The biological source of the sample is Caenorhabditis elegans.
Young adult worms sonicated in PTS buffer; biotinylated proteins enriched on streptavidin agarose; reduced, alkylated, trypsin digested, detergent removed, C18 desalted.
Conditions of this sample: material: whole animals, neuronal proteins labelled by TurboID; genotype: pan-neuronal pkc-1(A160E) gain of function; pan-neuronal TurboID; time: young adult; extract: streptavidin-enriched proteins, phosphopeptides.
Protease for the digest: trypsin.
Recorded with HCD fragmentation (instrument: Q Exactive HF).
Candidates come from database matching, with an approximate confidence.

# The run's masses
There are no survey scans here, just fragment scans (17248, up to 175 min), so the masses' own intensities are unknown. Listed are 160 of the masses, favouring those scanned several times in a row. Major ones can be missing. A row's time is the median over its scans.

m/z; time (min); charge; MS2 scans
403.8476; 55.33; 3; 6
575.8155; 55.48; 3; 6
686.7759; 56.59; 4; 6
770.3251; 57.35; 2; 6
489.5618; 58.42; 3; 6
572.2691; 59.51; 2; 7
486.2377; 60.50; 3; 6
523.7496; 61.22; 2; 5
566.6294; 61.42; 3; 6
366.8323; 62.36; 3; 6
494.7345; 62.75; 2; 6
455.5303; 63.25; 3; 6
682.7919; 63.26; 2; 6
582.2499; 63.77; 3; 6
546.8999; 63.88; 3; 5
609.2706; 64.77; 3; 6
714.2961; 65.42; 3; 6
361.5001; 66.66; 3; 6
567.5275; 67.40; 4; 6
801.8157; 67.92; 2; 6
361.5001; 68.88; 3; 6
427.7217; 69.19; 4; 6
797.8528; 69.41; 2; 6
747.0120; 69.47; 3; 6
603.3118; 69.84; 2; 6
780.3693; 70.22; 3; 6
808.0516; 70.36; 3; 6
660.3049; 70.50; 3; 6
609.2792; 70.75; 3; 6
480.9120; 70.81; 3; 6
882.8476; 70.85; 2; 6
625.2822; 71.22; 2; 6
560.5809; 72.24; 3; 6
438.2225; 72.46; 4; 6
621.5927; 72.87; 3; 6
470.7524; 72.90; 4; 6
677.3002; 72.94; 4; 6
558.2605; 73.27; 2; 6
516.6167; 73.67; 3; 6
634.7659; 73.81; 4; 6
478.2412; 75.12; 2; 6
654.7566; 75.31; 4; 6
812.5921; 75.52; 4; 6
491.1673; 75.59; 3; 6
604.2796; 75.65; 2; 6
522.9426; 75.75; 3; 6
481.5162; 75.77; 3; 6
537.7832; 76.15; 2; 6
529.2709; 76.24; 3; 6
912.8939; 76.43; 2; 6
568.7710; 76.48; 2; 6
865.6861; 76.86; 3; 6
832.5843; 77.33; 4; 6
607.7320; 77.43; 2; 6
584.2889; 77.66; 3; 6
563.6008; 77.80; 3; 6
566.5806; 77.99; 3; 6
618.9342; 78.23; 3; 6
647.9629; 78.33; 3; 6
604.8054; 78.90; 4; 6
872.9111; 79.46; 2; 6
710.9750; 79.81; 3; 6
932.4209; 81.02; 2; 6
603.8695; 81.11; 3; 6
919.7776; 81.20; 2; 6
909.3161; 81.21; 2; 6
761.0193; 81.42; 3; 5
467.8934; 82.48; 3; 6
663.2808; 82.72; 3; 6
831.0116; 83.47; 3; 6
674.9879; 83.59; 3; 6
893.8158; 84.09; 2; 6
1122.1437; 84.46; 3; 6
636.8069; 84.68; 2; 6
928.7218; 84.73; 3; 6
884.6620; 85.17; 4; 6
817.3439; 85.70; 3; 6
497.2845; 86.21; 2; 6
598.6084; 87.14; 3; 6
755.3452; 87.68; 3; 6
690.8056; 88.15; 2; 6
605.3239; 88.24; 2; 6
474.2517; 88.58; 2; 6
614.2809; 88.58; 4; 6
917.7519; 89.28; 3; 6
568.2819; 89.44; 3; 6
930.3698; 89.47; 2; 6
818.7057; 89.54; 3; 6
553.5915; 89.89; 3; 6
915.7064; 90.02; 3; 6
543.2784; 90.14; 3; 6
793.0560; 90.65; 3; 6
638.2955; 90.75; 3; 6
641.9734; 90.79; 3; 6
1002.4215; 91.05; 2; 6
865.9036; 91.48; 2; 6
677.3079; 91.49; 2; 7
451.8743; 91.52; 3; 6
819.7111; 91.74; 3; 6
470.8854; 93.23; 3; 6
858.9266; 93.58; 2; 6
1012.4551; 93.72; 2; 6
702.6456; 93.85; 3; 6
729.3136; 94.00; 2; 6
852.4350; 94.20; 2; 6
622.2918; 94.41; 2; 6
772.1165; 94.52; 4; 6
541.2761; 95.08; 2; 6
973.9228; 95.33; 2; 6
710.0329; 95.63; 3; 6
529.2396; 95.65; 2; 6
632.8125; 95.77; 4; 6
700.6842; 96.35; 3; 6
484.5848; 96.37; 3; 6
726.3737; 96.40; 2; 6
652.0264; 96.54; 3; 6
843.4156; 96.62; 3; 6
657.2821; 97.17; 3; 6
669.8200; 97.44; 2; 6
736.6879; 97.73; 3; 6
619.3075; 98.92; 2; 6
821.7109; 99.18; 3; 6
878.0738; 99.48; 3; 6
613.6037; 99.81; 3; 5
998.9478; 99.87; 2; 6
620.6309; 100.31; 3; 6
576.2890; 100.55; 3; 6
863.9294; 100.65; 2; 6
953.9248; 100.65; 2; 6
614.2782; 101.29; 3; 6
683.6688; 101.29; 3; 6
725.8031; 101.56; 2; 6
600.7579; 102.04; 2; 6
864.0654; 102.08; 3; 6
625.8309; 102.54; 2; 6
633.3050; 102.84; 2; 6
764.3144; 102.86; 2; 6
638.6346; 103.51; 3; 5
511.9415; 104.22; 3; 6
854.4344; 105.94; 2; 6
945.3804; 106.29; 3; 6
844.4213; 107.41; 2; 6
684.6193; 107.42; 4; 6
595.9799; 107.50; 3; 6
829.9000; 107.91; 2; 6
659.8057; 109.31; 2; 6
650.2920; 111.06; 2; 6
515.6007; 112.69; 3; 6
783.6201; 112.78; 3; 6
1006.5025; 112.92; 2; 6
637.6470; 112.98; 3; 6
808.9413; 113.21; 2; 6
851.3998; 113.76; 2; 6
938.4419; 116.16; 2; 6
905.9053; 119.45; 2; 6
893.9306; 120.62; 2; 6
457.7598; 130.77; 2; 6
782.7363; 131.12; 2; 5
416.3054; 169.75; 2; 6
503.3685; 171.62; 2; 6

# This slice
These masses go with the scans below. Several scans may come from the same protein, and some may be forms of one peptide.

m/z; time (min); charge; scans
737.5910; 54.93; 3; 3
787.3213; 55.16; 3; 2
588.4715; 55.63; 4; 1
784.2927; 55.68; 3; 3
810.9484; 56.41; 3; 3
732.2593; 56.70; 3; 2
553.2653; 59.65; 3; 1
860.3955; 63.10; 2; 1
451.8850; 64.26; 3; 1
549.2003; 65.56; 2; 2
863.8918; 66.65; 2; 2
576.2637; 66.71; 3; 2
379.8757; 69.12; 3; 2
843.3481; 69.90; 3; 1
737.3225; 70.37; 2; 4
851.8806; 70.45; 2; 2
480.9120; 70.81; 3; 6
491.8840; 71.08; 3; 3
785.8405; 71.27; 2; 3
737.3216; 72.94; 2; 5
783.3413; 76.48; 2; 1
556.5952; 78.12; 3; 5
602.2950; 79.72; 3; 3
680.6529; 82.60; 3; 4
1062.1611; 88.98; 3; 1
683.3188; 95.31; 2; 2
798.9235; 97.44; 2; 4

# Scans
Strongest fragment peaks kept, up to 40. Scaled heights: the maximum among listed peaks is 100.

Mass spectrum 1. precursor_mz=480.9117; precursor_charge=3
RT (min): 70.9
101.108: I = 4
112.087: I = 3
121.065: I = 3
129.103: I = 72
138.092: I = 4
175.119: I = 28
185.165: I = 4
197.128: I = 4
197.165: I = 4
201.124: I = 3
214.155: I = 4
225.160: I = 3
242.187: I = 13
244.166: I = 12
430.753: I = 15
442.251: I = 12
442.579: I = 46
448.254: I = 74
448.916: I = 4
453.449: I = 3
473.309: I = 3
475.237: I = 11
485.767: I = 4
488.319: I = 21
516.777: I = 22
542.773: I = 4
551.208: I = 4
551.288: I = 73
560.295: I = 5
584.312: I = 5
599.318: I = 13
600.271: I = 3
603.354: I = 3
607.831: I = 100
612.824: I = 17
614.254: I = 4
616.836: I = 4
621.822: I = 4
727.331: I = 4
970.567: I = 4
Matches:
#1 KLS[Phospho]GDRTDSLIR [confident]
Protein: Protein lin-10 (lin-10, O17583)
Annotated peaks:
101.108: I = 4 "a1"
112.087: I = 3 "imm(R-NH3)"
121.065: I = 3 "n/a"
129.103: I = 72 "n/a"
138.092: I = 4 "n/a"
175.119: I = 28 "y1"
185.165: I = 4 "n/a"
197.128: I = 4 "n/a"
197.165: I = 4 "n/a"
201.124: I = 3 "SL internal"
214.155: I = 4 "n/a"
225.160: I = 3 "b2-NH3"
242.187: I = 13 "b2"
244.166: I = 12 "n/a"
430.753: I = 15 "y7^2"
442.251: I = 12 "n/a"
442.579: I = 46 "n/a"
448.254: I = 74 "precursor-H3PO4^3"
448.916: I = 4 "n/a"
453.449: I = 3 "n/a"
473.309: I = 3 "n/a"
475.237: I = 11 "precursor-NH3^3"
485.767: I = 4 "n/a"
488.319: I = 21 "y4"
516.777: I = 22 "y9^2"
542.773: I = 4 "n/a"
551.208: I = 4 "n/a"
551.288: I = 73 "y10-H3PO4^2"
560.295: I = 5 "n/a"
584.312: I = 5 "n/a"
599.318: I = 13 "n/a"
600.271: I = 3 "y10^2"
603.354: I = 3 "n/a"
607.831: I = 100 "y11-H3PO4^2"
612.824: I = 17 "n/a"
614.254: I = 4 "n/a"
616.836: I = 4 "n/a"
621.822: I = 4 "n/a"
727.331: I = 4 "n/a"
970.567: I = 4 "n/a"

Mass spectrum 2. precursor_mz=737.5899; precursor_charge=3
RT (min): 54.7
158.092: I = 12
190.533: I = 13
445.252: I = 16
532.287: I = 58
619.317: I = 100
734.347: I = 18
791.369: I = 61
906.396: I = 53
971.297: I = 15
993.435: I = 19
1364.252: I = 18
Matches:
#1 M[Oxidation]S[Phospho]TSHSDESC[Carbamidomethyl]SDGDSSGGGVR [unlikely]
#2 M[Oxidation]STSHS[Phospho]DESC[Carbamidomethyl]SDGDSSGGGVR [unlikely]
#3 M[Oxidation]STS[Phospho]HSDESC[Carbamidomethyl]SDGDSSGGGVR [unlikely]
#4 M[Oxidation]ST[Phospho]SHSDESC[Carbamidomethyl]SDGDSSGGGVR [unlikely]
Positional isomers that this scan does not fully resolve.
Protein: Protein lin-10 (lin-10, O17583), if the peptide is right
Annotated peaks (first sequence):
158.092: I = 12 "y1-NH3"
190.533: I = 13 "n/a"
445.252: I = 16 "y5"
532.287: I = 58 "y6"
619.317: I = 100 "y7"
734.347: I = 18 "y8"
791.369: I = 61 "y9"
906.396: I = 53 "y10"
971.297: I = 15 "b8"
993.435: I = 19 "y11"
1364.252: I = 18 "n/a"

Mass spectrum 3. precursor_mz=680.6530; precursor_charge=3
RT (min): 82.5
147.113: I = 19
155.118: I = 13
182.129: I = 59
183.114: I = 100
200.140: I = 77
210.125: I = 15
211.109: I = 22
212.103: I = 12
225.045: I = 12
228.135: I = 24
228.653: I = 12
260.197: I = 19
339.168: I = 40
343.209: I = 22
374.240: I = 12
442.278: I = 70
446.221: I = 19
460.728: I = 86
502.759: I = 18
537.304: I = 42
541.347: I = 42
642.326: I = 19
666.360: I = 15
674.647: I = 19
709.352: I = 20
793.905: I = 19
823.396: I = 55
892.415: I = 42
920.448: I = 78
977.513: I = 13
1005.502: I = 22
Matches:
#1 QVEPERTS[Phospho]IPNGDYNLK [possible]
#2 QVEPERT[Phospho]SIPNGDYNLK [unlikely]
Positional isomers that this scan does not fully resolve.
Protein: Prion-like (glutamine/asparagine-rich) domain bearing protein pqn-59 (pqn-59, O61708)
Annotated peaks (first sequence):
147.113: I = 19 "y1"
155.118: I = 13 "n/a"
182.129: I = 59 "n/a"
183.114: I = 100 "n/a"
200.140: I = 77 "a2"
210.125: I = 15 "b2-H2O"
211.109: I = 22 "b2-NH3"
212.103: I = 12 "PN internal"
225.045: I = 12 "n/a"
228.135: I = 24 "b2"
228.653: I = 12 "n/a"
260.197: I = 19 "y2"
339.168: I = 40 "b3-H2O"
343.209: I = 22 "n/a"
374.240: I = 12 "y3"
442.278: I = 70 "n/a"
446.221: I = 19 "n/a"
460.728: I = 86 "y8^2"
502.759: I = 18 "n/a"
537.304: I = 42 "y4"
541.347: I = 42 "n/a"
642.326: I = 19 "n/a"
666.360: I = 15 "n/a"
674.647: I = 19 "precursor-H2O^3"
709.352: I = 20 "y6"
793.905: I = 19 "n/a"
823.396: I = 55 "y7"
892.415: I = 42 "n/a"
920.448: I = 78 "y8"
977.513: I = 13 "n/a"
1005.502: I = 22 "n/a"

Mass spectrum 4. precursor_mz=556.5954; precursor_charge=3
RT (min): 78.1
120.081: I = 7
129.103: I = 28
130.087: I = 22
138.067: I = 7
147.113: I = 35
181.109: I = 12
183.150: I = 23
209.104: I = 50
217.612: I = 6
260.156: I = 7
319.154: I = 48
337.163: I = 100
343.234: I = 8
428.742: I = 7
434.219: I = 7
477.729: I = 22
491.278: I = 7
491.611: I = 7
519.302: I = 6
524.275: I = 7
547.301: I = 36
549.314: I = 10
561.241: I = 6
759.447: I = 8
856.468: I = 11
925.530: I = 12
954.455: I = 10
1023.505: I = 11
Matches:
#1 HAQPLPS[Phospho]PLHS[Phospho]PVK [confident]
Protein: Ras-associating domain-containing protein (lin-33, Q9TYQ5)
Annotated peaks:
120.081: I = 7 "n/a"
129.103: I = 28 "y1-H2O"
130.087: I = 22 "y1-NH3"
138.067: I = 7 "n/a"
147.113: I = 35 "y1"
181.109: I = 12 "a2"
183.150: I = 23 "n/a"
209.104: I = 50 "b2"
217.612: I = 6 "b4^2"
260.156: I = 7 "n/a"
319.154: I = 48 "b3-H2O"
337.163: I = 100 "b3"
343.234: I = 8 "y3"
428.742: I = 7 "n/a"
434.219: I = 7 "b4"
477.729: I = 22 "n/a"
491.278: I = 7 "n/a"
491.611: I = 7 "n/a"
519.302: I = 6 "a5"
524.275: I = 7 "n/a"
547.301: I = 36 "b5"
549.314: I = 10 "y5-H3PO4"
561.241: I = 6 "y9^2"
759.447: I = 8 "y7-H3PO4"
856.468: I = 11 "n/a"
925.530: I = 12 "n/a"
954.455: I = 10 "n/a"
1023.505: I = 11 "y9-H3PO4"

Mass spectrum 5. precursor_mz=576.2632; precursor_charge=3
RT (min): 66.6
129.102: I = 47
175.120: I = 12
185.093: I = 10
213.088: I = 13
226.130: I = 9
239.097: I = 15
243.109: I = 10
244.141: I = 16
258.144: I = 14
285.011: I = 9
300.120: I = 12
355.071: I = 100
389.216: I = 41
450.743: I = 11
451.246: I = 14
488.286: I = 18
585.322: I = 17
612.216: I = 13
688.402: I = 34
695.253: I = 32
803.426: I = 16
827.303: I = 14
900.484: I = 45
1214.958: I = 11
Matches:
#1 RSS[Phospho]SNTNPDSLVNQK [possible]
#2 RS[Phospho]SSNTNPDSLVNQK [unlikely]
#3 RSSS[Phospho]NTNPDSLVNQK [unlikely]
Positional isomers that this scan does not fully resolve.
Protein: Ras-associating domain-containing protein (lin-33, Q9TYQ5)
Annotated peaks (first sequence):
129.102: I = 47 "y1-H2O"
175.120: I = 12 "n/a"
185.093: I = 10 "PD-CO internal"
213.088: I = 13 "PD internal"
226.130: I = 9 "b2-H2O"
239.097: I = 15 "n/a"
243.109: I = 10 "NQ internal"
244.141: I = 16 "b2"
258.144: I = 14 "y2-NH3"
285.011: I = 9 "n/a"
300.120: I = 12 "PDS internal"
355.071: I = 100 "n/a"
389.216: I = 41 "y3"
450.743: I = 11 "y8^2"
451.246: I = 14 "n/a"
488.286: I = 18 "y4"
585.322: I = 17 "n/a"
612.216: I = 13 "b5"
688.402: I = 34 "y6"
695.253: I = 32 "b6-H2O"
803.426: I = 16 "y7"
827.303: I = 14 "b7"
900.484: I = 45 "y8"
1214.958: I = 11 "n/a"

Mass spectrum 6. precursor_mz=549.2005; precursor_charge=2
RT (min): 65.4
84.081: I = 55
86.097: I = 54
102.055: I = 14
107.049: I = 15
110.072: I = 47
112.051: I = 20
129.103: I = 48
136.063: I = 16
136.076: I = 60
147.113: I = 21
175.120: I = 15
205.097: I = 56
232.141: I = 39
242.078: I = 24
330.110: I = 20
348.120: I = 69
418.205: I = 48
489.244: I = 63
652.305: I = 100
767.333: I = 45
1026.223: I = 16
Matches:
#1 S[Phospho]YDYAGEGR [confident]
Protein: RIM Binding protein (rimb-1, A0A650C2J5)
Annotated peaks:
84.081: I = 55 "n/a"
86.097: I = 54 "n/a"
102.055: I = 14 "imm(E)"
107.049: I = 15 "n/a"
110.072: I = 47 "n/a"
112.051: I = 20 "n/a"
129.103: I = 48 "n/a"
136.063: I = 16 "n/a"
136.076: I = 60 "imm(Y)"
147.113: I = 21 "n/a"
175.120: I = 15 "y1"
205.097: I = 56 "n/a"
232.141: I = 39 "y2"
242.078: I = 24 "n/a"
330.110: I = 20 "n/a"
348.120: I = 69 "b3-H3PO4"
418.205: I = 48 "y4"
489.244: I = 63 "y5"
652.305: I = 100 "y6"
767.333: I = 45 "y7"
1026.223: I = 16 "n/a"

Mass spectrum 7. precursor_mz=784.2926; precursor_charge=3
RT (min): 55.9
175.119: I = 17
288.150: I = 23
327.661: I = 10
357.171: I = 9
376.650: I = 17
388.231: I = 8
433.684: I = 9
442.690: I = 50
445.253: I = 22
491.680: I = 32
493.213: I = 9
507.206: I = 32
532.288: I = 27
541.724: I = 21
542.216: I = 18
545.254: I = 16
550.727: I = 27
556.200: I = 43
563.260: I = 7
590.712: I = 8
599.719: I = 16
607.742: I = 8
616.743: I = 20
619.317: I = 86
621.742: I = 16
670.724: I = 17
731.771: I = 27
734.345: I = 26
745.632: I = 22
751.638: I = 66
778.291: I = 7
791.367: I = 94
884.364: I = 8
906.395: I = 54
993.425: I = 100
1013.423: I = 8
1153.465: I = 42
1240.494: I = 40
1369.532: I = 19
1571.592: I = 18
Matches:
#1 RMSTS[Phospho]HSDESC[Carbamidomethyl]SDGDSSGGGVR [possible]
#2 RMSTSHS[Phospho]DESC[Carbamidomethyl]SDGDSSGGGVR [possible]
#3 RMS[Phospho]TSHSDESC[Carbamidomethyl]SDGDSSGGGVR [unlikely]
Positional isomers that this scan does not fully resolve.
Protein: Protein lin-10 (lin-10, O17583)
Annotated peaks (first sequence):
175.119: I = 17 "y1"
288.150: I = 23 "b2"
327.661: I = 10 "n/a"
357.171: I = 9 "b3-H2O"
376.650: I = 17 "n/a"
388.231: I = 8 "y4"
433.684: I = 9 "n/a"
442.690: I = 50 "b8-H3PO4^2"
445.253: I = 22 "y5"
491.680: I = 32 "b8^2"
493.213: I = 9 "n/a"
507.206: I = 32 "b9-H3PO4^2"
532.288: I = 27 "y6"
541.724: I = 21 "n/a"
542.216: I = 18 "n/a"
545.254: I = 16 "b5-H3PO4"
550.727: I = 27 "b10-H3PO4^2"
556.200: I = 43 "b9^2"
563.260: I = 7 "n/a"
590.712: I = 8 "b10-H2O^2"
599.719: I = 16 "b10^2"
607.742: I = 8 "n/a"
616.743: I = 20 "n/a"
619.317: I = 86 "y7"
621.742: I = 16 "n/a"
670.724: I = 17 "b11-H2O^2"
731.771: I = 27 "b13-H3PO4^2"
734.345: I = 26 "y8"
745.632: I = 22 "n/a"
751.638: I = 66 "precursor-H3PO4^3"
778.291: I = 7 "precursor-H2O^3"
791.367: I = 94 "y9"
884.364: I = 8 "b8-H3PO4"
906.395: I = 54 "y10"
993.425: I = 100 "y11"
1013.423: I = 8 "b9-H3PO4"
1153.465: I = 42 "y12"
1240.494: I = 40 "y13"
1369.532: I = 19 "y14"
1571.592: I = 18 "y16"

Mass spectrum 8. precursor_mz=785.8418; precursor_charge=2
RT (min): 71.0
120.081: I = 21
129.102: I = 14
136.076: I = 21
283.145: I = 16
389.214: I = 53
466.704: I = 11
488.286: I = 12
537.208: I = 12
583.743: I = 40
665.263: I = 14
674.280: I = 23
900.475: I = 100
Matches:
#1 SSS[Phospho]NTNPDSLVNQK [unlikely]
#2 SS[Phospho]SNTNPDSLVNQK [unlikely]
#3 SSSNT[Phospho]NPDSLVNQK [unlikely]
#4 S[Phospho]SSNTNPDSLVNQK [unlikely]
Positional isomers that this scan does not fully resolve.
Protein: Ras-associating domain-containing protein (lin-33, Q9TYQ5), if the peptide is right
Annotated peaks (first sequence):
120.081: I = 21 "n/a"
129.102: I = 14 "y1-H2O"
136.076: I = 21 "n/a"
283.145: I = 16 "n/a"
389.214: I = 53 "y3"
466.704: I = 11 "n/a"
488.286: I = 12 "y4"
537.208: I = 12 "n/a"
583.743: I = 40 "n/a"
665.263: I = 14 "n/a"
674.280: I = 23 "n/a"
900.475: I = 100 "y8"

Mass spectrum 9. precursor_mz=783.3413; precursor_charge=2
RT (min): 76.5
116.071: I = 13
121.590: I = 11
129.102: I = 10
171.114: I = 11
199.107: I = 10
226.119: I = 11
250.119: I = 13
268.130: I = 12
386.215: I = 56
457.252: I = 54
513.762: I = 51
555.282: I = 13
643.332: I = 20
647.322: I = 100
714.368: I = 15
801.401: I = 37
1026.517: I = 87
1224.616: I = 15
Matches:
#1 SSS[Phospho]PTPQSAWAPNR [probable]
#2 SSSPT[Phospho]PQSAWAPNR [unlikely]
Positional isomers that this scan does not fully resolve.
Protein: PUM-HD domain-containing protein (puf-3, Q9U2G4)
Annotated peaks (first sequence):
116.071: I = 13 "n/a"
121.590: I = 11 "n/a"
129.102: I = 10 "n/a"
171.114: I = 11 "PT-CO internal"
199.107: I = 10 "PT internal"
226.119: I = 11 "PQ internal"
250.119: I = 13 "n/a"
268.130: I = 12 "n/a"
386.215: I = 56 "y3"
457.252: I = 54 "y4"
513.762: I = 51 "y9^2"
555.282: I = 13 "y10-H2O^2"
643.332: I = 20 "y5"
647.322: I = 100 "y12-H3PO4^2"
714.368: I = 15 "y6"
801.401: I = 37 "y7"
1026.517: I = 87 "y9"
1224.616: I = 15 "y11"

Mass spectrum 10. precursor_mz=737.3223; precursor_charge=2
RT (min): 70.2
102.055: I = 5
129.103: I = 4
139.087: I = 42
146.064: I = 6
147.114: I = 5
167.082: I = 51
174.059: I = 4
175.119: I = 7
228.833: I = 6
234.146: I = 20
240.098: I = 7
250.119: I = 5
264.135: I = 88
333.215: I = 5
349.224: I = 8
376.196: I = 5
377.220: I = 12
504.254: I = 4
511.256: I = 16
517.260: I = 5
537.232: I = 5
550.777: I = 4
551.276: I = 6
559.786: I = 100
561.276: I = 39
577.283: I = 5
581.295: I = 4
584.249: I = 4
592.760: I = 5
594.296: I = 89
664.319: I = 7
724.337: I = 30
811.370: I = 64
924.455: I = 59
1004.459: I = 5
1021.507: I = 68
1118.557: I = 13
Matches:
#1 STS[Phospho]PPLSYGQSNR [probable]
Protein: Prion-like (glutamine/asparagine-rich) domain bearing protein pqn-59 (pqn-59, O61708)
Annotated peaks:
102.055: I = 5 "n/a"
129.103: I = 4 "n/a"
139.087: I = 42 "n/a"
146.064: I = 6 "n/a"
147.114: I = 5 "n/a"
167.082: I = 51 "n/a"
174.059: I = 4 "n/a"
175.119: I = 7 "y1"
228.833: I = 6 "n/a"
234.146: I = 20 "n/a"
240.098: I = 7 "n/a"
250.119: I = 5 "n/a"
264.135: I = 88 "n/a"
333.215: I = 5 "n/a"
349.224: I = 8 "n/a"
376.196: I = 5 "y3"
377.220: I = 12 "n/a"
504.254: I = 4 "y4"
511.256: I = 16 "y9^2"
517.260: I = 5 "n/a"
537.232: I = 5 "n/a"
550.777: I = 4 "y10-H2O^2"
551.276: I = 6 "y10-NH3^2"
559.786: I = 100 "y10^2"
561.276: I = 39 "y5"
577.283: I = 5 "n/a"
581.295: I = 4 "n/a"
584.249: I = 4 "n/a"
592.760: I = 5 "n/a"
594.296: I = 89 "y11-H3PO4^2"
664.319: I = 7 "n/a"
724.337: I = 30 "y6"
811.370: I = 64 "y7"
924.455: I = 59 "y8"
1004.459: I = 5 "n/a"
1021.507: I = 68 "y9"
1118.557: I = 13 "y10"

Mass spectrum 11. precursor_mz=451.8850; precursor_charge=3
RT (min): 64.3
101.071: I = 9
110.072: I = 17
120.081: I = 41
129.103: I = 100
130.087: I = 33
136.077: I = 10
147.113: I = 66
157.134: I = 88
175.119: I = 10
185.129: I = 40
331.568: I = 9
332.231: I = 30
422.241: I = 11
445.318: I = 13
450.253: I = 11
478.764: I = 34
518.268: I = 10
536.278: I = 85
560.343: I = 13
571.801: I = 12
Matches: unassigned

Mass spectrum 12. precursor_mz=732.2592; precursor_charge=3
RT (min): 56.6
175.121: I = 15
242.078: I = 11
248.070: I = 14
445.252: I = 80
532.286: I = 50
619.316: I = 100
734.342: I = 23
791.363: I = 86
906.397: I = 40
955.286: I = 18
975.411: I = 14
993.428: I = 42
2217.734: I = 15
Matches:
#1 MS[Phospho]TSHSDESC[Carbamidomethyl]SDGDSSGGGVR [unlikely]
#2 MSTSHS[Phospho]DESC[Carbamidomethyl]SDGDSSGGGVR [unlikely]
#3 MSTS[Phospho]HSDESC[Carbamidomethyl]SDGDSSGGGVR [unlikely]
#4 MST[Phospho]SHSDESC[Carbamidomethyl]SDGDSSGGGVR [unlikely]
Positional isomers that this scan does not fully resolve.
Protein: Protein lin-10 (lin-10, O17583)
Annotated peaks (first sequence):
175.121: I = 15 "y1"
242.078: I = 11 "n/a"
248.070: I = 14 "SC[Carbamidomethyl] internal"
445.252: I = 80 "y5"
532.286: I = 50 "y6"
619.316: I = 100 "y7"
734.342: I = 23 "y8"
791.363: I = 86 "y9"
906.397: I = 40 "y10"
955.286: I = 18 "b8"
975.411: I = 14 "y11-H2O"
993.428: I = 42 "y11"
2217.734: I = 15 "n/a"

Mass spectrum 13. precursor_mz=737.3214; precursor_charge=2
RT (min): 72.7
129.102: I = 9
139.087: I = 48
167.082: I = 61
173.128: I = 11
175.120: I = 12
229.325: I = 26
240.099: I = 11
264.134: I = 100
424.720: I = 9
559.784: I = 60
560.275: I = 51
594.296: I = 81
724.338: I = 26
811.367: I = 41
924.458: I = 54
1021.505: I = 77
Same precursor as scan 10, but 2 min later. Recurring here: that scan's y1, y6, y7, y8, y9 and y10^2.
Matches:
#1 STS[Phospho]PPLSYGQSNR [probable]
Protein: Prion-like (glutamine/asparagine-rich) domain bearing protein pqn-59 (pqn-59, O61708)
Annotated peaks:
129.102: I = 9 "n/a"
139.087: I = 48 "n/a"
167.082: I = 61 "n/a"
173.128: I = 11 "n/a"
175.120: I = 12 "y1"
229.325: I = 26 "n/a"
240.099: I = 11 "n/a"
264.134: I = 100 "n/a"
424.720: I = 9 "n/a"
559.784: I = 60 "y10^2"
560.275: I = 51 "n/a"
594.296: I = 81 "y11-H3PO4^2"
724.338: I = 26 "y6"
811.367: I = 41 "y7"
924.458: I = 54 "y8"
1021.505: I = 77 "y9"

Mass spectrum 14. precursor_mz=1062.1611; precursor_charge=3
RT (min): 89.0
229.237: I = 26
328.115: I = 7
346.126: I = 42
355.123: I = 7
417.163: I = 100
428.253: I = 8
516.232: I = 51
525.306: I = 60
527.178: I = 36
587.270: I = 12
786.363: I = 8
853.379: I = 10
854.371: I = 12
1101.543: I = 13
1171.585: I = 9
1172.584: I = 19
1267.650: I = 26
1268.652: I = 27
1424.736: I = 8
Matches:
#1 [Acetyl]-SSEAVAQATAATTS[Phospho]PEHGVPTSSATPTPPPSK [possible]
#2 [Acetyl]-SSEAVAQATAATTSPEHGVPTSSAT[Phospho]PTPPPSK [unlikely]
#3 [Acetyl]-SSEAVAQATAATT[Phospho]SPEHGVPTSSATPTPPPSK [unlikely]
#4 [Acetyl]-SSEAVAQATAAT[Phospho]TSPEHGVPTSSATPTPPPSK [unlikely]
Positional isomers that this scan does not fully resolve.
Protein: Protein lin-10 (lin-10, O17583), if the peptide is right
Annotated peaks (first sequence):
229.237: I = 26 "n/a"
328.115: I = 7 "b3-H2O"
346.126: I = 42 "b3"
355.123: I = 7 "n/a"
417.163: I = 100 "b4"
428.253: I = 8 "y4"
516.232: I = 51 "b5"
525.306: I = 60 "y5"
527.178: I = 36 "n/a"
587.270: I = 12 "b6"
786.363: I = 8 "b8"
853.379: I = 10 "n/a"
854.371: I = 12 "n/a"
1101.543: I = 13 "n/a"
1171.585: I = 9 "n/a"
1172.584: I = 19 "n/a"
1267.650: I = 26 "y13"
1268.652: I = 27 "y13 iso1"
1424.736: I = 8 "n/a"

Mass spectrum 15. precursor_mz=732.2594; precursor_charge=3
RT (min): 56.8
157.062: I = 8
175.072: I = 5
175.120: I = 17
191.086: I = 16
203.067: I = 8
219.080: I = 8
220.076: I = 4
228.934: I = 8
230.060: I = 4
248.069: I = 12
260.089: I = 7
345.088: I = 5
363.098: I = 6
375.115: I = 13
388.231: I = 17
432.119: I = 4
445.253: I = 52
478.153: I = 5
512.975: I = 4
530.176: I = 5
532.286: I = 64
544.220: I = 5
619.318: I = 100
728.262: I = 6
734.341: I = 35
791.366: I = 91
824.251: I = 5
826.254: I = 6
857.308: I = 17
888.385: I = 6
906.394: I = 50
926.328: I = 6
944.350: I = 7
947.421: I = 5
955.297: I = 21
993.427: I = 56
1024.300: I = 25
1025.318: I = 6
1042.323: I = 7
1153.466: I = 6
Matches:
#1 MSTSHS[Phospho]DESC[Carbamidomethyl]SDGDSSGGGVR [possible]
#2 MSTS[Phospho]HSDESC[Carbamidomethyl]SDGDSSGGGVR [unlikely]
#3 MST[Phospho]SHSDESC[Carbamidomethyl]SDGDSSGGGVR [unlikely]
Positional isomers that this scan does not fully resolve.
Protein: Protein lin-10 (lin-10, O17583)
Annotated peaks (first sequence):
157.062: I = 8 "SS-H2O internal"
175.072: I = 5 "SS internal"
175.120: I = 17 "y1"
191.086: I = 16 "a2"
203.067: I = 8 "SD internal"
219.080: I = 8 "b2"
220.076: I = 4 "SC[Carbamidomethyl]-CO internal"
228.934: I = 8 "n/a"
230.060: I = 4 "SC[Carbamidomethyl]-H2O internal"
248.069: I = 12 "SC[Carbamidomethyl] internal"
260.089: I = 7 "SDG internal"
345.088: I = 5 "C[Carbamidomethyl]SD-H2O internal"
363.098: I = 6 "C[Carbamidomethyl]SD internal"
375.115: I = 13 "SDGD internal"
388.231: I = 17 "y4"
432.119: I = 4 "n/a"
445.253: I = 52 "y5"
478.153: I = 5 "b8^2"
512.975: I = 4 "n/a"
530.176: I = 5 "n/a"
532.286: I = 64 "y6"
544.220: I = 5 "b5"
619.318: I = 100 "y7"
728.262: I = 6 "b7-H3PO4"
734.341: I = 35 "y8"
791.366: I = 91 "y9"
824.251: I = 5 "n/a"
826.254: I = 6 "b7"
857.308: I = 17 "b8-H3PO4"
888.385: I = 6 "y10-H2O"
906.394: I = 50 "y10"
926.328: I = 6 "n/a"
944.350: I = 7 "b9-H3PO4"
947.421: I = 5 "n/a"
955.297: I = 21 "b8"
993.427: I = 56 "y11"
1024.300: I = 25 "n/a"
1025.318: I = 6 "n/a"
1042.323: I = 7 "b9"
1153.466: I = 6 "y12"

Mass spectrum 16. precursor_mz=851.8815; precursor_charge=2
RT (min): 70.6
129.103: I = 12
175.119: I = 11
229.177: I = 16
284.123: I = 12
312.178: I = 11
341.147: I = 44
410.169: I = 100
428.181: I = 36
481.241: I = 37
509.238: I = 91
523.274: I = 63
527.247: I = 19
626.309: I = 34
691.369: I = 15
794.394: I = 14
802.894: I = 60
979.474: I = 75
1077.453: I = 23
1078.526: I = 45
Matches:
#1 [Gln->pyro-Glu]-QTAGSVVSSNVS[Phospho]PNHR [confident]
Protein: Protein lin-10 (lin-10, O17583)
Annotated peaks:
129.103: I = 12 "n/a"
175.119: I = 11 "y1"
229.177: I = 16 "n/a"
284.123: I = 12 "b3"
312.178: I = 11 "y2"
341.147: I = 44 "b4"
410.169: I = 100 "b5-H2O"
428.181: I = 36 "b5"
481.241: I = 37 "n/a"
509.238: I = 91 "b6-H2O"
523.274: I = 63 "y4"
527.247: I = 19 "b6"
626.309: I = 34 "b7"
691.369: I = 15 "y6-H3PO4"
794.394: I = 14 "n/a"
802.894: I = 60 "precursor-H3PO4^2"
979.474: I = 75 "y9-H3PO4"
1077.453: I = 23 "y9"
1078.526: I = 45 "y10-H3PO4"

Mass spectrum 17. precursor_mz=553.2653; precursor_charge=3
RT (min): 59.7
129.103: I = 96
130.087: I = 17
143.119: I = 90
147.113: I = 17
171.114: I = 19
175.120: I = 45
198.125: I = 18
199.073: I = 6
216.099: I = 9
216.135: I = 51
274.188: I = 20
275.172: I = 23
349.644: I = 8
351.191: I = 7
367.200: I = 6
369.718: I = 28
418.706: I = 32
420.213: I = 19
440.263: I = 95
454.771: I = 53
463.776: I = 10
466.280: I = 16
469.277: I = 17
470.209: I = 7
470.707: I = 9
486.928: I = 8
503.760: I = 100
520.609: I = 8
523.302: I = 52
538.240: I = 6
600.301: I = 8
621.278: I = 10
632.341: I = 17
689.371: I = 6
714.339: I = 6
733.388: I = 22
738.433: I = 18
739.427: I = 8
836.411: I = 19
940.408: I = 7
Matches:
#1 TNSKVDS[Phospho]LTNKDGAK [possible]
#2 TNS[Phospho]KVDSLTNKDGAK [possible]
Positional isomers that this scan does not fully resolve.
Protein: AMP-binding domain-containing protein (mec-18, O45873)
Annotated peaks (first sequence):
129.103: I = 96 "y1-H2O"
130.087: I = 17 "y1-NH3"
143.119: I = 90 "n/a"
147.113: I = 17 "y1"
171.114: I = 19 "n/a"
175.120: I = 45 "n/a"
198.125: I = 18 "n/a"
199.073: I = 6 "b2-NH3"
216.099: I = 9 "b2"
216.135: I = 51 "n/a"
274.188: I = 20 "n/a"
275.172: I = 23 "y3"
349.644: I = 8 "n/a"
351.191: I = 7 "n/a"
367.200: I = 6 "y7^2"
369.718: I = 28 "n/a"
418.706: I = 32 "n/a"
420.213: I = 19 "n/a"
440.263: I = 95 "n/a"
454.771: I = 53 "n/a"
463.776: I = 10 "n/a"
466.280: I = 16 "n/a"
469.277: I = 17 "n/a"
470.209: I = 7 "n/a"
470.707: I = 9 "n/a"
486.928: I = 8 "n/a"
503.760: I = 100 "n/a"
520.609: I = 8 "precursor-H3PO4^3"
523.302: I = 52 "n/a"
538.240: I = 6 "n/a"
600.301: I = 8 "n/a"
621.278: I = 10 "n/a"
632.341: I = 17 "y6"
689.371: I = 6 "n/a"
714.339: I = 6 "b7-H3PO4"
733.388: I = 22 "y7"
738.433: I = 18 "n/a"
739.427: I = 8 "n/a"
836.411: I = 19 "n/a"
940.408: I = 7 "n/a"

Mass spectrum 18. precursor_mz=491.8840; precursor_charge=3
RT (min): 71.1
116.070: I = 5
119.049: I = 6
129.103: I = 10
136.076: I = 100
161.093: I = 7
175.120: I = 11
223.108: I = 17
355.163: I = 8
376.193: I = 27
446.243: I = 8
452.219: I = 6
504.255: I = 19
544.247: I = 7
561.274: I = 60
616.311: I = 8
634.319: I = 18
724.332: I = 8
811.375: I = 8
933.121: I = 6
Same neutral mass as scan 10, in a different charge state. Recurring here: scan 10's y1, y3, y4, y5, y6 and y7.
Matches:
#1 STS[Phospho]PPLSYGQSNR [likely]
#2 S[Phospho]TSPPLSYGQSNR [unlikely]
#3 ST[Phospho]SPPLSYGQSNR [unlikely]
Positional isomers that this scan does not fully resolve.
Protein: Prion-like (glutamine/asparagine-rich) domain bearing protein pqn-59 (pqn-59, O61708)
Annotated peaks (first sequence):
116.070: I = 5 "n/a"
119.049: I = 6 "n/a"
129.103: I = 10 "n/a"
136.076: I = 100 "imm(Y)"
161.093: I = 7 "a2"
175.120: I = 11 "y1"
223.108: I = 17 "n/a"
355.163: I = 8 "b4-H3PO4"
376.193: I = 27 "y3"
446.243: I = 8 "n/a"
452.219: I = 6 "b5-H3PO4"
504.255: I = 19 "y4"
544.247: I = 7 "y5-NH3"
561.274: I = 60 "y5"
616.311: I = 8 "n/a"
634.319: I = 18 "n/a"
724.332: I = 8 "y6"
811.375: I = 8 "y7"
933.121: I = 6 "n/a"

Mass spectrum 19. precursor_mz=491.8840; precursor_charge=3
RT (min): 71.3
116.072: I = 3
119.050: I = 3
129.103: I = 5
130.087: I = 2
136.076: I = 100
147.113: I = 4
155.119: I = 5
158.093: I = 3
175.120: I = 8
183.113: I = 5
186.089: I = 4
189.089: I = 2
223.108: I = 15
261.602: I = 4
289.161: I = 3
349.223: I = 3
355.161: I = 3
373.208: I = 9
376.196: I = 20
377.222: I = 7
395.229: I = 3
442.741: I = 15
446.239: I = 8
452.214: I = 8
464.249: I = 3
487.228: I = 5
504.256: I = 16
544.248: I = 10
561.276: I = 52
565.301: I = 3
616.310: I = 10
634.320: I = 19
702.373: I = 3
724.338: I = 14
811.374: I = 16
The same neutral mass as scan 10, in a different charge state. Recurring here: scan 10's y1, y3, y4, y5, y6 and y7.
Matches:
#1 STS[Phospho]PPLSYGQSNR [probable]
Protein: Prion-like (glutamine/asparagine-rich) domain bearing protein pqn-59 (pqn-59, O61708)
Annotated peaks:
116.072: I = 3 "n/a"
119.050: I = 3 "n/a"
129.103: I = 5 "n/a"
130.087: I = 2 "n/a"
136.076: I = 100 "imm(Y)"
147.113: I = 4 "n/a"
155.119: I = 5 "n/a"
158.093: I = 3 "y1-NH3"
175.120: I = 8 "y1"
183.113: I = 5 "n/a"
186.089: I = 4 "GQ internal"
189.089: I = 2 "b2"
223.108: I = 15 "n/a"
261.602: I = 4 "n/a"
289.161: I = 3 "y2"
349.223: I = 3 "n/a"
355.161: I = 3 "b4-H3PO4"
373.208: I = 9 "n/a"
376.196: I = 20 "y3"
377.222: I = 7 "n/a"
395.229: I = 3 "PPLS internal"
442.741: I = 15 "n/a"
446.239: I = 8 "n/a"
452.214: I = 8 "b5-H3PO4"
464.249: I = 3 "n/a"
487.228: I = 5 "y4-NH3"
504.256: I = 16 "y4"
544.248: I = 10 "y5-NH3"
561.276: I = 52 "y5"
565.301: I = 3 "b6-H3PO4"
616.310: I = 10 "n/a"
634.320: I = 19 "n/a"
702.373: I = 3 "n/a"
724.338: I = 14 "y6"
811.374: I = 16 "y7"

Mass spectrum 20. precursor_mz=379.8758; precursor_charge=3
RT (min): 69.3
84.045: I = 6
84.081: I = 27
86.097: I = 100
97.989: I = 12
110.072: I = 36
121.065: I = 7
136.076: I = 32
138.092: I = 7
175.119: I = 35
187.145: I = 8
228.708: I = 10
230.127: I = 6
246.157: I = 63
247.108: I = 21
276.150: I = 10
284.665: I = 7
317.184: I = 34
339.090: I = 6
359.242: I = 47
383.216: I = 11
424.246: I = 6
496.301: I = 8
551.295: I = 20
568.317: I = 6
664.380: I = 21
Matches: unidentified

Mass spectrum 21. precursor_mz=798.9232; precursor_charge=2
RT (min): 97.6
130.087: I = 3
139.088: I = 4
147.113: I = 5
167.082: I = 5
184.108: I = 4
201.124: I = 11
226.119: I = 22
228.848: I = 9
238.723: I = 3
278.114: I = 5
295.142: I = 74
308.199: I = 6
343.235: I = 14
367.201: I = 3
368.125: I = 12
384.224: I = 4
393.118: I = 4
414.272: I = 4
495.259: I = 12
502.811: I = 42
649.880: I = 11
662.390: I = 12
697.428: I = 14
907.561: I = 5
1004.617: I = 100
Matches:
#1 SLS[Phospho]PQPPLPSVAPVK [confident]
Protein: Prion-like (glutamine/asparagine-rich) domain bearing protein pqn-59 (pqn-59, O61708)
Annotated peaks:
130.087: I = 3 "y1-NH3"
139.088: I = 4 "n/a"
147.113: I = 5 "y1"
167.082: I = 5 "n/a"
184.108: I = 4 "n/a"
201.124: I = 11 "b2"
226.119: I = 22 "PQ internal"
228.848: I = 9 "n/a"
238.723: I = 3 "n/a"
278.114: I = 5 "n/a"
295.142: I = 74 "n/a"
308.199: I = 6 "PPL internal"
343.235: I = 14 "y3"
367.201: I = 3 "b4-H3PO4"
368.125: I = 12 "b3"
384.224: I = 4 "n/a"
393.118: I = 4 "S[Phospho]PQ internal"
414.272: I = 4 "y4"
495.259: I = 12 "b5-H3PO4"
502.811: I = 42 "y10^2"
649.880: I = 11 "y13-H3PO4^2"
662.390: I = 12 "n/a"
697.428: I = 14 "y7"
907.561: I = 5 "y9"
1004.617: I = 100 "y10"

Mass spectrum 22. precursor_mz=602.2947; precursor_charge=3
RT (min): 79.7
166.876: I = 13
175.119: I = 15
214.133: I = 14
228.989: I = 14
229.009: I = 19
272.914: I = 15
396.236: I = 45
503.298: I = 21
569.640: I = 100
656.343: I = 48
Matches:
#1 RGLS[Phospho]PERPDVDLTNR [probable]
Protein: Neurabin-1 (nab-1, H2KYW1)
Annotated peaks:
166.876: I = 13 "n/a"
175.119: I = 15 "y1"
214.133: I = 14 "b2"
228.989: I = 14 "n/a"
229.009: I = 19 "n/a"
272.914: I = 15 "n/a"
396.236: I = 45 "b4-H3PO4"
503.298: I = 21 "y4"
569.640: I = 100 "precursor-H3PO4^3"
656.343: I = 48 "y11^2"

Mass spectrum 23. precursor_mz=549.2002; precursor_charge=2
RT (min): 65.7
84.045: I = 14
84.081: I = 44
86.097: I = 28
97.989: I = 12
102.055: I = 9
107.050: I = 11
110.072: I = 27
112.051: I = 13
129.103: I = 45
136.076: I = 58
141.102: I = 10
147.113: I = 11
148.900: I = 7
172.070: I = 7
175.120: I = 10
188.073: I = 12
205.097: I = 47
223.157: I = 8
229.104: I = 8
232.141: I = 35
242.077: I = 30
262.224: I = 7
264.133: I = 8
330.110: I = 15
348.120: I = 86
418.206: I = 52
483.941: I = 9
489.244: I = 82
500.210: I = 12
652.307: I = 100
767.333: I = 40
The same precursor as scan 6 and at about the same time. Shared peaks include scan 6's y1, y2, y4, y5, y6 and y7.
Matches:
#1 S[Phospho]YDYAGEGR [confident]
Protein: RIM Binding protein (rimb-1, A0A650C2J5)
Annotated peaks:
84.045: I = 14 "imm(E-H2O)"
84.081: I = 44 "n/a"
86.097: I = 28 "n/a"
97.989: I = 12 "n/a"
102.055: I = 9 "imm(E)"
107.050: I = 11 "n/a"
110.072: I = 27 "n/a"
112.051: I = 13 "n/a"
129.103: I = 45 "n/a"
136.076: I = 58 "imm(Y)"
141.102: I = 10 "n/a"
147.113: I = 11 "n/a"
148.900: I = 7 "n/a"
172.070: I = 7 "n/a"
175.120: I = 10 "y1"
188.073: I = 12 "n/a"
205.097: I = 47 "n/a"
223.157: I = 8 "n/a"
229.104: I = 8 "n/a"
232.141: I = 35 "y2"
242.077: I = 30 "n/a"
262.224: I = 7 "n/a"
264.133: I = 8 "n/a"
330.110: I = 15 "n/a"
348.120: I = 86 "b3-H3PO4"
418.206: I = 52 "y4"
483.941: I = 9 "n/a"
489.244: I = 82 "y5"
500.210: I = 12 "precursor-H3PO4^2"
652.307: I = 100 "y6"
767.333: I = 40 "y7"

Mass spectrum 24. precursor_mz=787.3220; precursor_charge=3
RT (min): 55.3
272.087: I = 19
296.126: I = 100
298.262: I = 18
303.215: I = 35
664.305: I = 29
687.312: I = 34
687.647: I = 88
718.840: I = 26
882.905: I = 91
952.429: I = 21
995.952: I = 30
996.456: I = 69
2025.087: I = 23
Matches:
#1 SDS[Phospho]PENSQESAGGEEKSEEKR [possible]
#2 S[Phospho]DSPENSQESAGGEEKSEEKR [unlikely]
Positional isomers that this scan does not fully resolve.
Protein: Protein lin-10 (lin-10, O17583), if the peptide is right
Annotated peaks (first sequence):
272.087: I = 19 "b3-H3PO4"
296.126: I = 100 "n/a"
298.262: I = 18 "n/a"
303.215: I = 35 "y2"
664.305: I = 29 "y18^3"
687.312: I = 34 "n/a"
687.647: I = 88 "n/a"
718.840: I = 26 "n/a"
882.905: I = 91 "y16^2"
952.429: I = 21 "n/a"
995.952: I = 30 "y18^2"
996.456: I = 69 "y18^2 iso1"
2025.087: I = 23 "n/a"

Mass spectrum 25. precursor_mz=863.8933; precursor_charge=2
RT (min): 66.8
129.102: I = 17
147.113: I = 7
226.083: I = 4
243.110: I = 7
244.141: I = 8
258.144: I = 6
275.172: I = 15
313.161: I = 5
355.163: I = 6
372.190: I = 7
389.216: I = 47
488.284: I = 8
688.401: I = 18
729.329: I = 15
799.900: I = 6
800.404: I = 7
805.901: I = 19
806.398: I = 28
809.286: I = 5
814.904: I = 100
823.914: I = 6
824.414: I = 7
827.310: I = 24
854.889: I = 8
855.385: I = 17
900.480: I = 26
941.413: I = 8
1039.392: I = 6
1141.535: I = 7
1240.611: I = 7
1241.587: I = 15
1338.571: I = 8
Matches:
#1 RSS[Phospho]SNTNPDSLVNQK [likely]
#2 RSSS[Phospho]NTNPDSLVNQK [unlikely]
#3 RS[Phospho]SSNTNPDSLVNQK [unlikely]
#4 RSSSNT[Phospho]NPDSLVNQK [unlikely]
Positional isomers that this scan does not fully resolve.
Protein: Ras-associating domain-containing protein (lin-33, Q9TYQ5)
Annotated peaks (first sequence):
129.102: I = 17 "y1-H2O"
147.113: I = 7 "y1"
226.083: I = 4 "n/a"
243.110: I = 7 "NQ internal"
244.141: I = 8 "b2"
258.144: I = 6 "y2-NH3"
275.172: I = 15 "y2"
313.161: I = 5 "b3-H3PO4"
355.163: I = 6 "n/a"
372.190: I = 7 "y3-NH3"
389.216: I = 47 "y3"
488.284: I = 8 "y4"
688.401: I = 18 "y6"
729.329: I = 15 "b7-H3PO4"
799.900: I = 6 "n/a"
800.404: I = 7 "n/a"
805.901: I = 19 "n/a"
806.398: I = 28 "n/a"
809.286: I = 5 "n/a"
814.904: I = 100 "precursor-H3PO4^2"
823.914: I = 6 "n/a"
824.414: I = 7 "n/a"
827.310: I = 24 "b7"
854.889: I = 8 "precursor-H2O^2"
855.385: I = 17 "precursor-NH3^2"
900.480: I = 26 "y8"
941.413: I = 8 "b9-H3PO4"
1039.392: I = 6 "b9"
1141.535: I = 7 "b11-H3PO4"
1240.611: I = 7 "n/a"
1241.587: I = 15 "n/a"
1338.571: I = 8 "b12"

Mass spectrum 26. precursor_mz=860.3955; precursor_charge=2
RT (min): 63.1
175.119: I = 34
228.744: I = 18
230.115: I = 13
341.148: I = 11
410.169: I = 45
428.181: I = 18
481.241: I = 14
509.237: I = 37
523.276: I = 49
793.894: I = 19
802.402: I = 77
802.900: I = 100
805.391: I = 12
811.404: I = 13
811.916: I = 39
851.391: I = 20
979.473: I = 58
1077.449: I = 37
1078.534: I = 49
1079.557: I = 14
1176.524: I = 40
Compared with scan 16, this peptide measures about 17.03 Da heavier. Shared peaks include that scan's y1, y4 and y9.
Matches:
#1 QTAGSVVSSNVS[Phospho]PNHR [probable]
Protein: Protein lin-10 (lin-10, O17583)
Annotated peaks:
175.119: I = 34 "y1"
228.744: I = 18 "n/a"
230.115: I = 13 "b2"
341.148: I = 11 "b4-NH3"
410.169: I = 45 "n/a"
428.181: I = 18 "b5-NH3"
481.241: I = 14 "n/a"
509.237: I = 37 "n/a"
523.276: I = 49 "y4"
793.894: I = 19 "n/a"
802.402: I = 77 "n/a"
802.900: I = 100 "n/a"
805.391: I = 12 "n/a"
811.404: I = 13 "precursor-H3PO4^2"
811.916: I = 39 "n/a"
851.391: I = 20 "precursor-H2O^2"
979.473: I = 58 "y9-H3PO4"
1077.449: I = 37 "y9"
1078.534: I = 49 "y10-H3PO4"
1079.557: I = 14 "n/a"
1176.524: I = 40 "y10"

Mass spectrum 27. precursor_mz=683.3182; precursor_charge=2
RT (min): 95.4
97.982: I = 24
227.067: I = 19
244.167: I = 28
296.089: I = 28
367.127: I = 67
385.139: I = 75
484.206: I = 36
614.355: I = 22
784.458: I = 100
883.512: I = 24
Matches:
#1 [Acetyl]-S[Phospho]DSAVVAAAVEPK [likely]
#2 [Acetyl]-SDS[Phospho]AVVAAAVEPK [unlikely]
Positional isomers that this scan does not fully resolve.
Protein: Histone 24 (his-24, P10771)
Annotated peaks (first sequence):
97.982: I = 24 "n/a"
227.067: I = 19 "b2-H3PO4"
244.167: I = 28 "y2"
296.089: I = 28 "n/a"
367.127: I = 67 "n/a"
385.139: I = 75 "b4-H3PO4"
484.206: I = 36 "b5-H3PO4"
614.355: I = 22 "y6"
784.458: I = 100 "y8"
883.512: I = 24 "y9"

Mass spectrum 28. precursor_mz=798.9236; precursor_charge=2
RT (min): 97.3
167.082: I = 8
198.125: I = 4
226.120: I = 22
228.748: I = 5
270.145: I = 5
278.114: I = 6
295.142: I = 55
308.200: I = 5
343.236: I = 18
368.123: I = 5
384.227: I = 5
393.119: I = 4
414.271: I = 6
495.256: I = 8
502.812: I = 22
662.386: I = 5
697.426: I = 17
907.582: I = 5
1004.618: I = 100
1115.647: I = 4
The same precursor as scan 21 and at about the same time. Shared peaks include that scan's b3, y3, y4, y7, y10 and y10^2.
Matches:
#1 SLS[Phospho]PQPPLPSVAPVK [likely]
#2 S[Phospho]LSPQPPLPSVAPVK [unlikely]
Positional isomers that this scan does not fully resolve.
Protein: Prion-like (glutamine/asparagine-rich) domain bearing protein pqn-59 (pqn-59, O61708)
Annotated peaks (first sequence):
167.082: I = 8 "n/a"
198.125: I = 4 "PQ-CO internal"
226.120: I = 22 "PQ internal"
228.748: I = 5 "n/a"
270.145: I = 5 "b3-H3PO4"
278.114: I = 6 "n/a"
295.142: I = 55 "n/a"
308.200: I = 5 "PPL internal"
343.236: I = 18 "y3"
368.123: I = 5 "b3"
384.227: I = 5 "n/a"
393.119: I = 4 "S[Phospho]PQ internal"
414.271: I = 6 "y4"
495.256: I = 8 "b5-H3PO4"
502.812: I = 22 "y10^2"
662.386: I = 5 "n/a"
697.426: I = 17 "y7"
907.582: I = 5 "n/a"
1004.618: I = 100 "y10"
1115.647: I = 4 "y11-NH3"

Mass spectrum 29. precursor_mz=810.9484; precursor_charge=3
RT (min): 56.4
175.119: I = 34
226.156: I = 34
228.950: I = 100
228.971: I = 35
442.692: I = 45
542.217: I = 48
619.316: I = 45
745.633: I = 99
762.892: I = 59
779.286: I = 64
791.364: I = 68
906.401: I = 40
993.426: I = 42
Matches:
#1 RMSTSHS[Phospho]DES[Phospho]C[Carbamidomethyl]SDGDSSGGGVR [unlikely]
#2 RMSTS[Phospho]HSDES[Phospho]C[Carbamidomethyl]SDGDSSGGGVR [unlikely]
#3 RMS[Phospho]TSHSDES[Phospho]C[Carbamidomethyl]SDGDSSGGGVR [unlikely]
#4 RMSTS[Phospho]HS[Phospho]DESC[Carbamidomethyl]SDGDSSGGGVR [unlikely]
Positional isomers that this scan does not fully resolve.
Protein: Protein lin-10 (lin-10, O17583), if the peptide is right
Annotated peaks (first sequence):
175.119: I = 34 "y1"
226.156: I = 34 "n/a"
228.950: I = 100 "n/a"
228.971: I = 35 "n/a"
442.692: I = 45 "b8-H3PO4^2"
542.217: I = 48 "n/a"
619.316: I = 45 "y7"
745.633: I = 99 "n/a"
762.892: I = 59 "n/a"
779.286: I = 64 "n/a"
791.364: I = 68 "y9"
906.401: I = 40 "y10"
993.426: I = 42 "y11"

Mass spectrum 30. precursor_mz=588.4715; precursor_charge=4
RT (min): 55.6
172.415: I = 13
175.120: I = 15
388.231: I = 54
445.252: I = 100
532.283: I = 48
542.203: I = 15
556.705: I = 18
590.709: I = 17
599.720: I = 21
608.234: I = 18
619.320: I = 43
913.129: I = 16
Matches:
#1 RMSTSHS[Phospho]DESC[Carbamidomethyl]SDGDSSGGGVR [unlikely]
#2 RMSTS[Phospho]HSDESC[Carbamidomethyl]SDGDSSGGGVR [unlikely]
#3 RMS[Phospho]TSHSDESC[Carbamidomethyl]SDGDSSGGGVR [unlikely]
#4 RMST[Phospho]SHSDESC[Carbamidomethyl]SDGDSSGGGVR [unlikely]
Positional isomers that this scan does not fully resolve.
Protein: Protein lin-10 (lin-10, O17583), if the peptide is right
Annotated peaks (first sequence):
172.415: I = 13 "n/a"
175.120: I = 15 "y1"
388.231: I = 54 "y4"
445.252: I = 100 "y5"
532.283: I = 48 "y6"
542.203: I = 15 "n/a"
556.705: I = 18 "n/a"
590.709: I = 17 "b10-H2O^2"
599.720: I = 21 "b10^2"
608.234: I = 18 "n/a"
619.320: I = 43 "y7"
913.129: I = 16 "n/a"

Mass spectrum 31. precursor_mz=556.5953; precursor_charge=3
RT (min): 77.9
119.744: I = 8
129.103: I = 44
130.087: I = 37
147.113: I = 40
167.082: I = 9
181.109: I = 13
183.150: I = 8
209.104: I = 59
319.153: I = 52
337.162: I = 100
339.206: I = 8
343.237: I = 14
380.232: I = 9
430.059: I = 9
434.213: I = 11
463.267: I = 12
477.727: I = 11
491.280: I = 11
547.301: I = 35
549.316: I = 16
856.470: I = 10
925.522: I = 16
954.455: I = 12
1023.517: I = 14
Same precursor as scan 4 and at about the same time. Shared peaks include scan 4's b2, b3, b4, b5, y1 and y3.
Matches:
#1 HAQPLPS[Phospho]PLHS[Phospho]PVK [confident]
Protein: Ras-associating domain-containing protein (lin-33, Q9TYQ5)
Annotated peaks:
119.744: I = 8 "n/a"
129.103: I = 44 "y1-H2O"
130.087: I = 37 "y1-NH3"
147.113: I = 40 "y1"
167.082: I = 9 "n/a"
181.109: I = 13 "a2"
183.150: I = 8 "n/a"
209.104: I = 59 "b2"
319.153: I = 52 "b3-H2O"
337.162: I = 100 "b3"
339.206: I = 8 "QPL internal"
343.237: I = 14 "y3"
380.232: I = 9 "y7-H3PO4^2"
430.059: I = 9 "n/a"
434.213: I = 11 "b4"
463.267: I = 12 "n/a"
477.727: I = 11 "n/a"
491.280: I = 11 "n/a"
547.301: I = 35 "b5"
549.316: I = 16 "y5-H3PO4"
856.470: I = 10 "n/a"
925.522: I = 16 "n/a"
954.455: I = 12 "n/a"
1023.517: I = 14 "y9-H3PO4"

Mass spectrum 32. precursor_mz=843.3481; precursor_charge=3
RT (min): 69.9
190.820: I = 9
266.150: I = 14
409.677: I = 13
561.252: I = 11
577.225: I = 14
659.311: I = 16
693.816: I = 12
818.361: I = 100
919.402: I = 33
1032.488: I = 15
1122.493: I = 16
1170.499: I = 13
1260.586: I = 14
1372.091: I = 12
Matches:
#1 KRNS[Phospho]NENDDDPMLTPGGDDTEK [possible]
Protein: PPM-type phosphatase domain-containing protein (ppm-1.h, A3QMB1), if the peptide is right
Annotated peaks:
190.820: I = 9 "n/a"
266.150: I = 14 "n/a"
409.677: I = 13 "y8^2"
561.252: I = 11 "n/a"
577.225: I = 14 "b9^2"
659.311: I = 16 "n/a"
693.816: I = 12 "n/a"
818.361: I = 100 "y8"
919.402: I = 33 "y9"
1032.488: I = 15 "y10"
1122.493: I = 16 "n/a"
1170.499: I = 13 "b10-H3PO4"
1260.586: I = 14 "y12"
1372.091: I = 12 "n/a"

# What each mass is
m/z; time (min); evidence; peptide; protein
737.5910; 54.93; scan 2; M[Oxidation]S[Phospho]TSHSDESC[Carbamidomethyl]SDGDSSGGGVR (only a guess); lin-10, if the peptide is right
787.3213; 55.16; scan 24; SDS[Phospho]PENSQESAGGEEKSEEKR (only a guess); lin-10, if the peptide is right
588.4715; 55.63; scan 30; RMSTSHS[Phospho]DESC[Carbamidomethyl]SDGDSSGGGVR (only a guess); lin-10, if the peptide is right
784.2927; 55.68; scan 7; RMSTS[Phospho]HSDESC[Carbamidomethyl]SDGDSSGGGVR (site uncertain); lin-10
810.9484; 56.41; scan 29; RMSTSHS[Phospho]DES[Phospho]C[Carbamidomethyl]SDGDSSGGGVR (only a guess); lin-10, if the peptide is right
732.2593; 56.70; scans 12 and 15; MSTSHS[Phospho]DESC[Carbamidomethyl]SDGDSSGGGVR (site uncertain); lin-10
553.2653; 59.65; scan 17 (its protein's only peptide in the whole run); TNSKVDS[Phospho]LTNKDGAK (site uncertain); mec-18 (rests on one peptide)
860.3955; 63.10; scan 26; QTAGSVVSSNVS[Phospho]PNHR; lin-10
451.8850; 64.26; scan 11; unlabelled; -
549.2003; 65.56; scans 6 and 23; S[Phospho]YDYAGEGR; rimb-1
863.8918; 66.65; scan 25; RSS[Phospho]SNTNPDSLVNQK (site uncertain); lin-33
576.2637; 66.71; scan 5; RSS[Phospho]SNTNPDSLVNQK (site uncertain); lin-33
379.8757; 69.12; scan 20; unlabelled; -
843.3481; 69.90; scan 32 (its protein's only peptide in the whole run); KRNS[Phospho]NENDDDPMLTPGGDDTEK (uncertain); ppm-1.h, if the peptide is right (rests on one peptide)
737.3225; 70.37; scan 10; STS[Phospho]PPLSYGQSNR; pqn-59
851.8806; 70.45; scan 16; [Gln->pyro-Glu]-QTAGSVVSSNVS[Phospho]PNHR; lin-10
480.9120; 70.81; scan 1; KLS[Phospho]GDRTDSLIR; lin-10
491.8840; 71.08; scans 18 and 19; STS[Phospho]PPLSYGQSNR; pqn-59
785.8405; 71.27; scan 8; SSS[Phospho]NTNPDSLVNQK (only a guess); lin-33, if the peptide is right
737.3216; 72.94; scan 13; STS[Phospho]PPLSYGQSNR; pqn-59
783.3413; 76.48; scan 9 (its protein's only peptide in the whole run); SSS[Phospho]PTPQSAWAPNR (site uncertain); puf-3 (rests on one peptide)
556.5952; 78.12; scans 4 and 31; HAQPLPS[Phospho]PLHS[Phospho]PVK; lin-33
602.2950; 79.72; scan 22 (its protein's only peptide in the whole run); RGLS[Phospho]PERPDVDLTNR; nab-1 (rests on one peptide)
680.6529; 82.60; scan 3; QVEPERTS[Phospho]IPNGDYNLK (site uncertain); pqn-59
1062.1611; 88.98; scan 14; [Acetyl]-SSEAVAQATAATTS[Phospho]PEHGVPTSSATPTPPPSK (uncertain); lin-10, if the peptide is right
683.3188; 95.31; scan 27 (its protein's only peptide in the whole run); [Acetyl]-S[Phospho]DSAVVAAAVEPK (site uncertain); his-24 (rests on one peptide)
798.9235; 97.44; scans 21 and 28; SLS[Phospho]PQPPLPSVAPVK; pqn-59

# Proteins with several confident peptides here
- Scans 1, 7, 12, 15, 16 and 26: 4 peptides of Protein lin-10 (lin-10, O17583). These scans cover residues 144-159, 220-231 and 705-726 of its 982 residues. Scans 2, 14, 24, 29 and 30 may belong here too.
- Scans 3, 10, 13, 18, 19, 21 and 28: 3 peptides of Prion-like (glutamine/asparagine-rich) domain bearing protein pqn-59 (pqn-59, O61708). These scans cover residues 253-267 and 416-445 of its 712 residues.
- Scans 4, 5, 25 and 31: 2 peptides of Ras-associating domain-containing protein (lin-33, Q9TYQ5). These scans cover residues 37-65 of its 243 residues. Scan 8 may belong here too.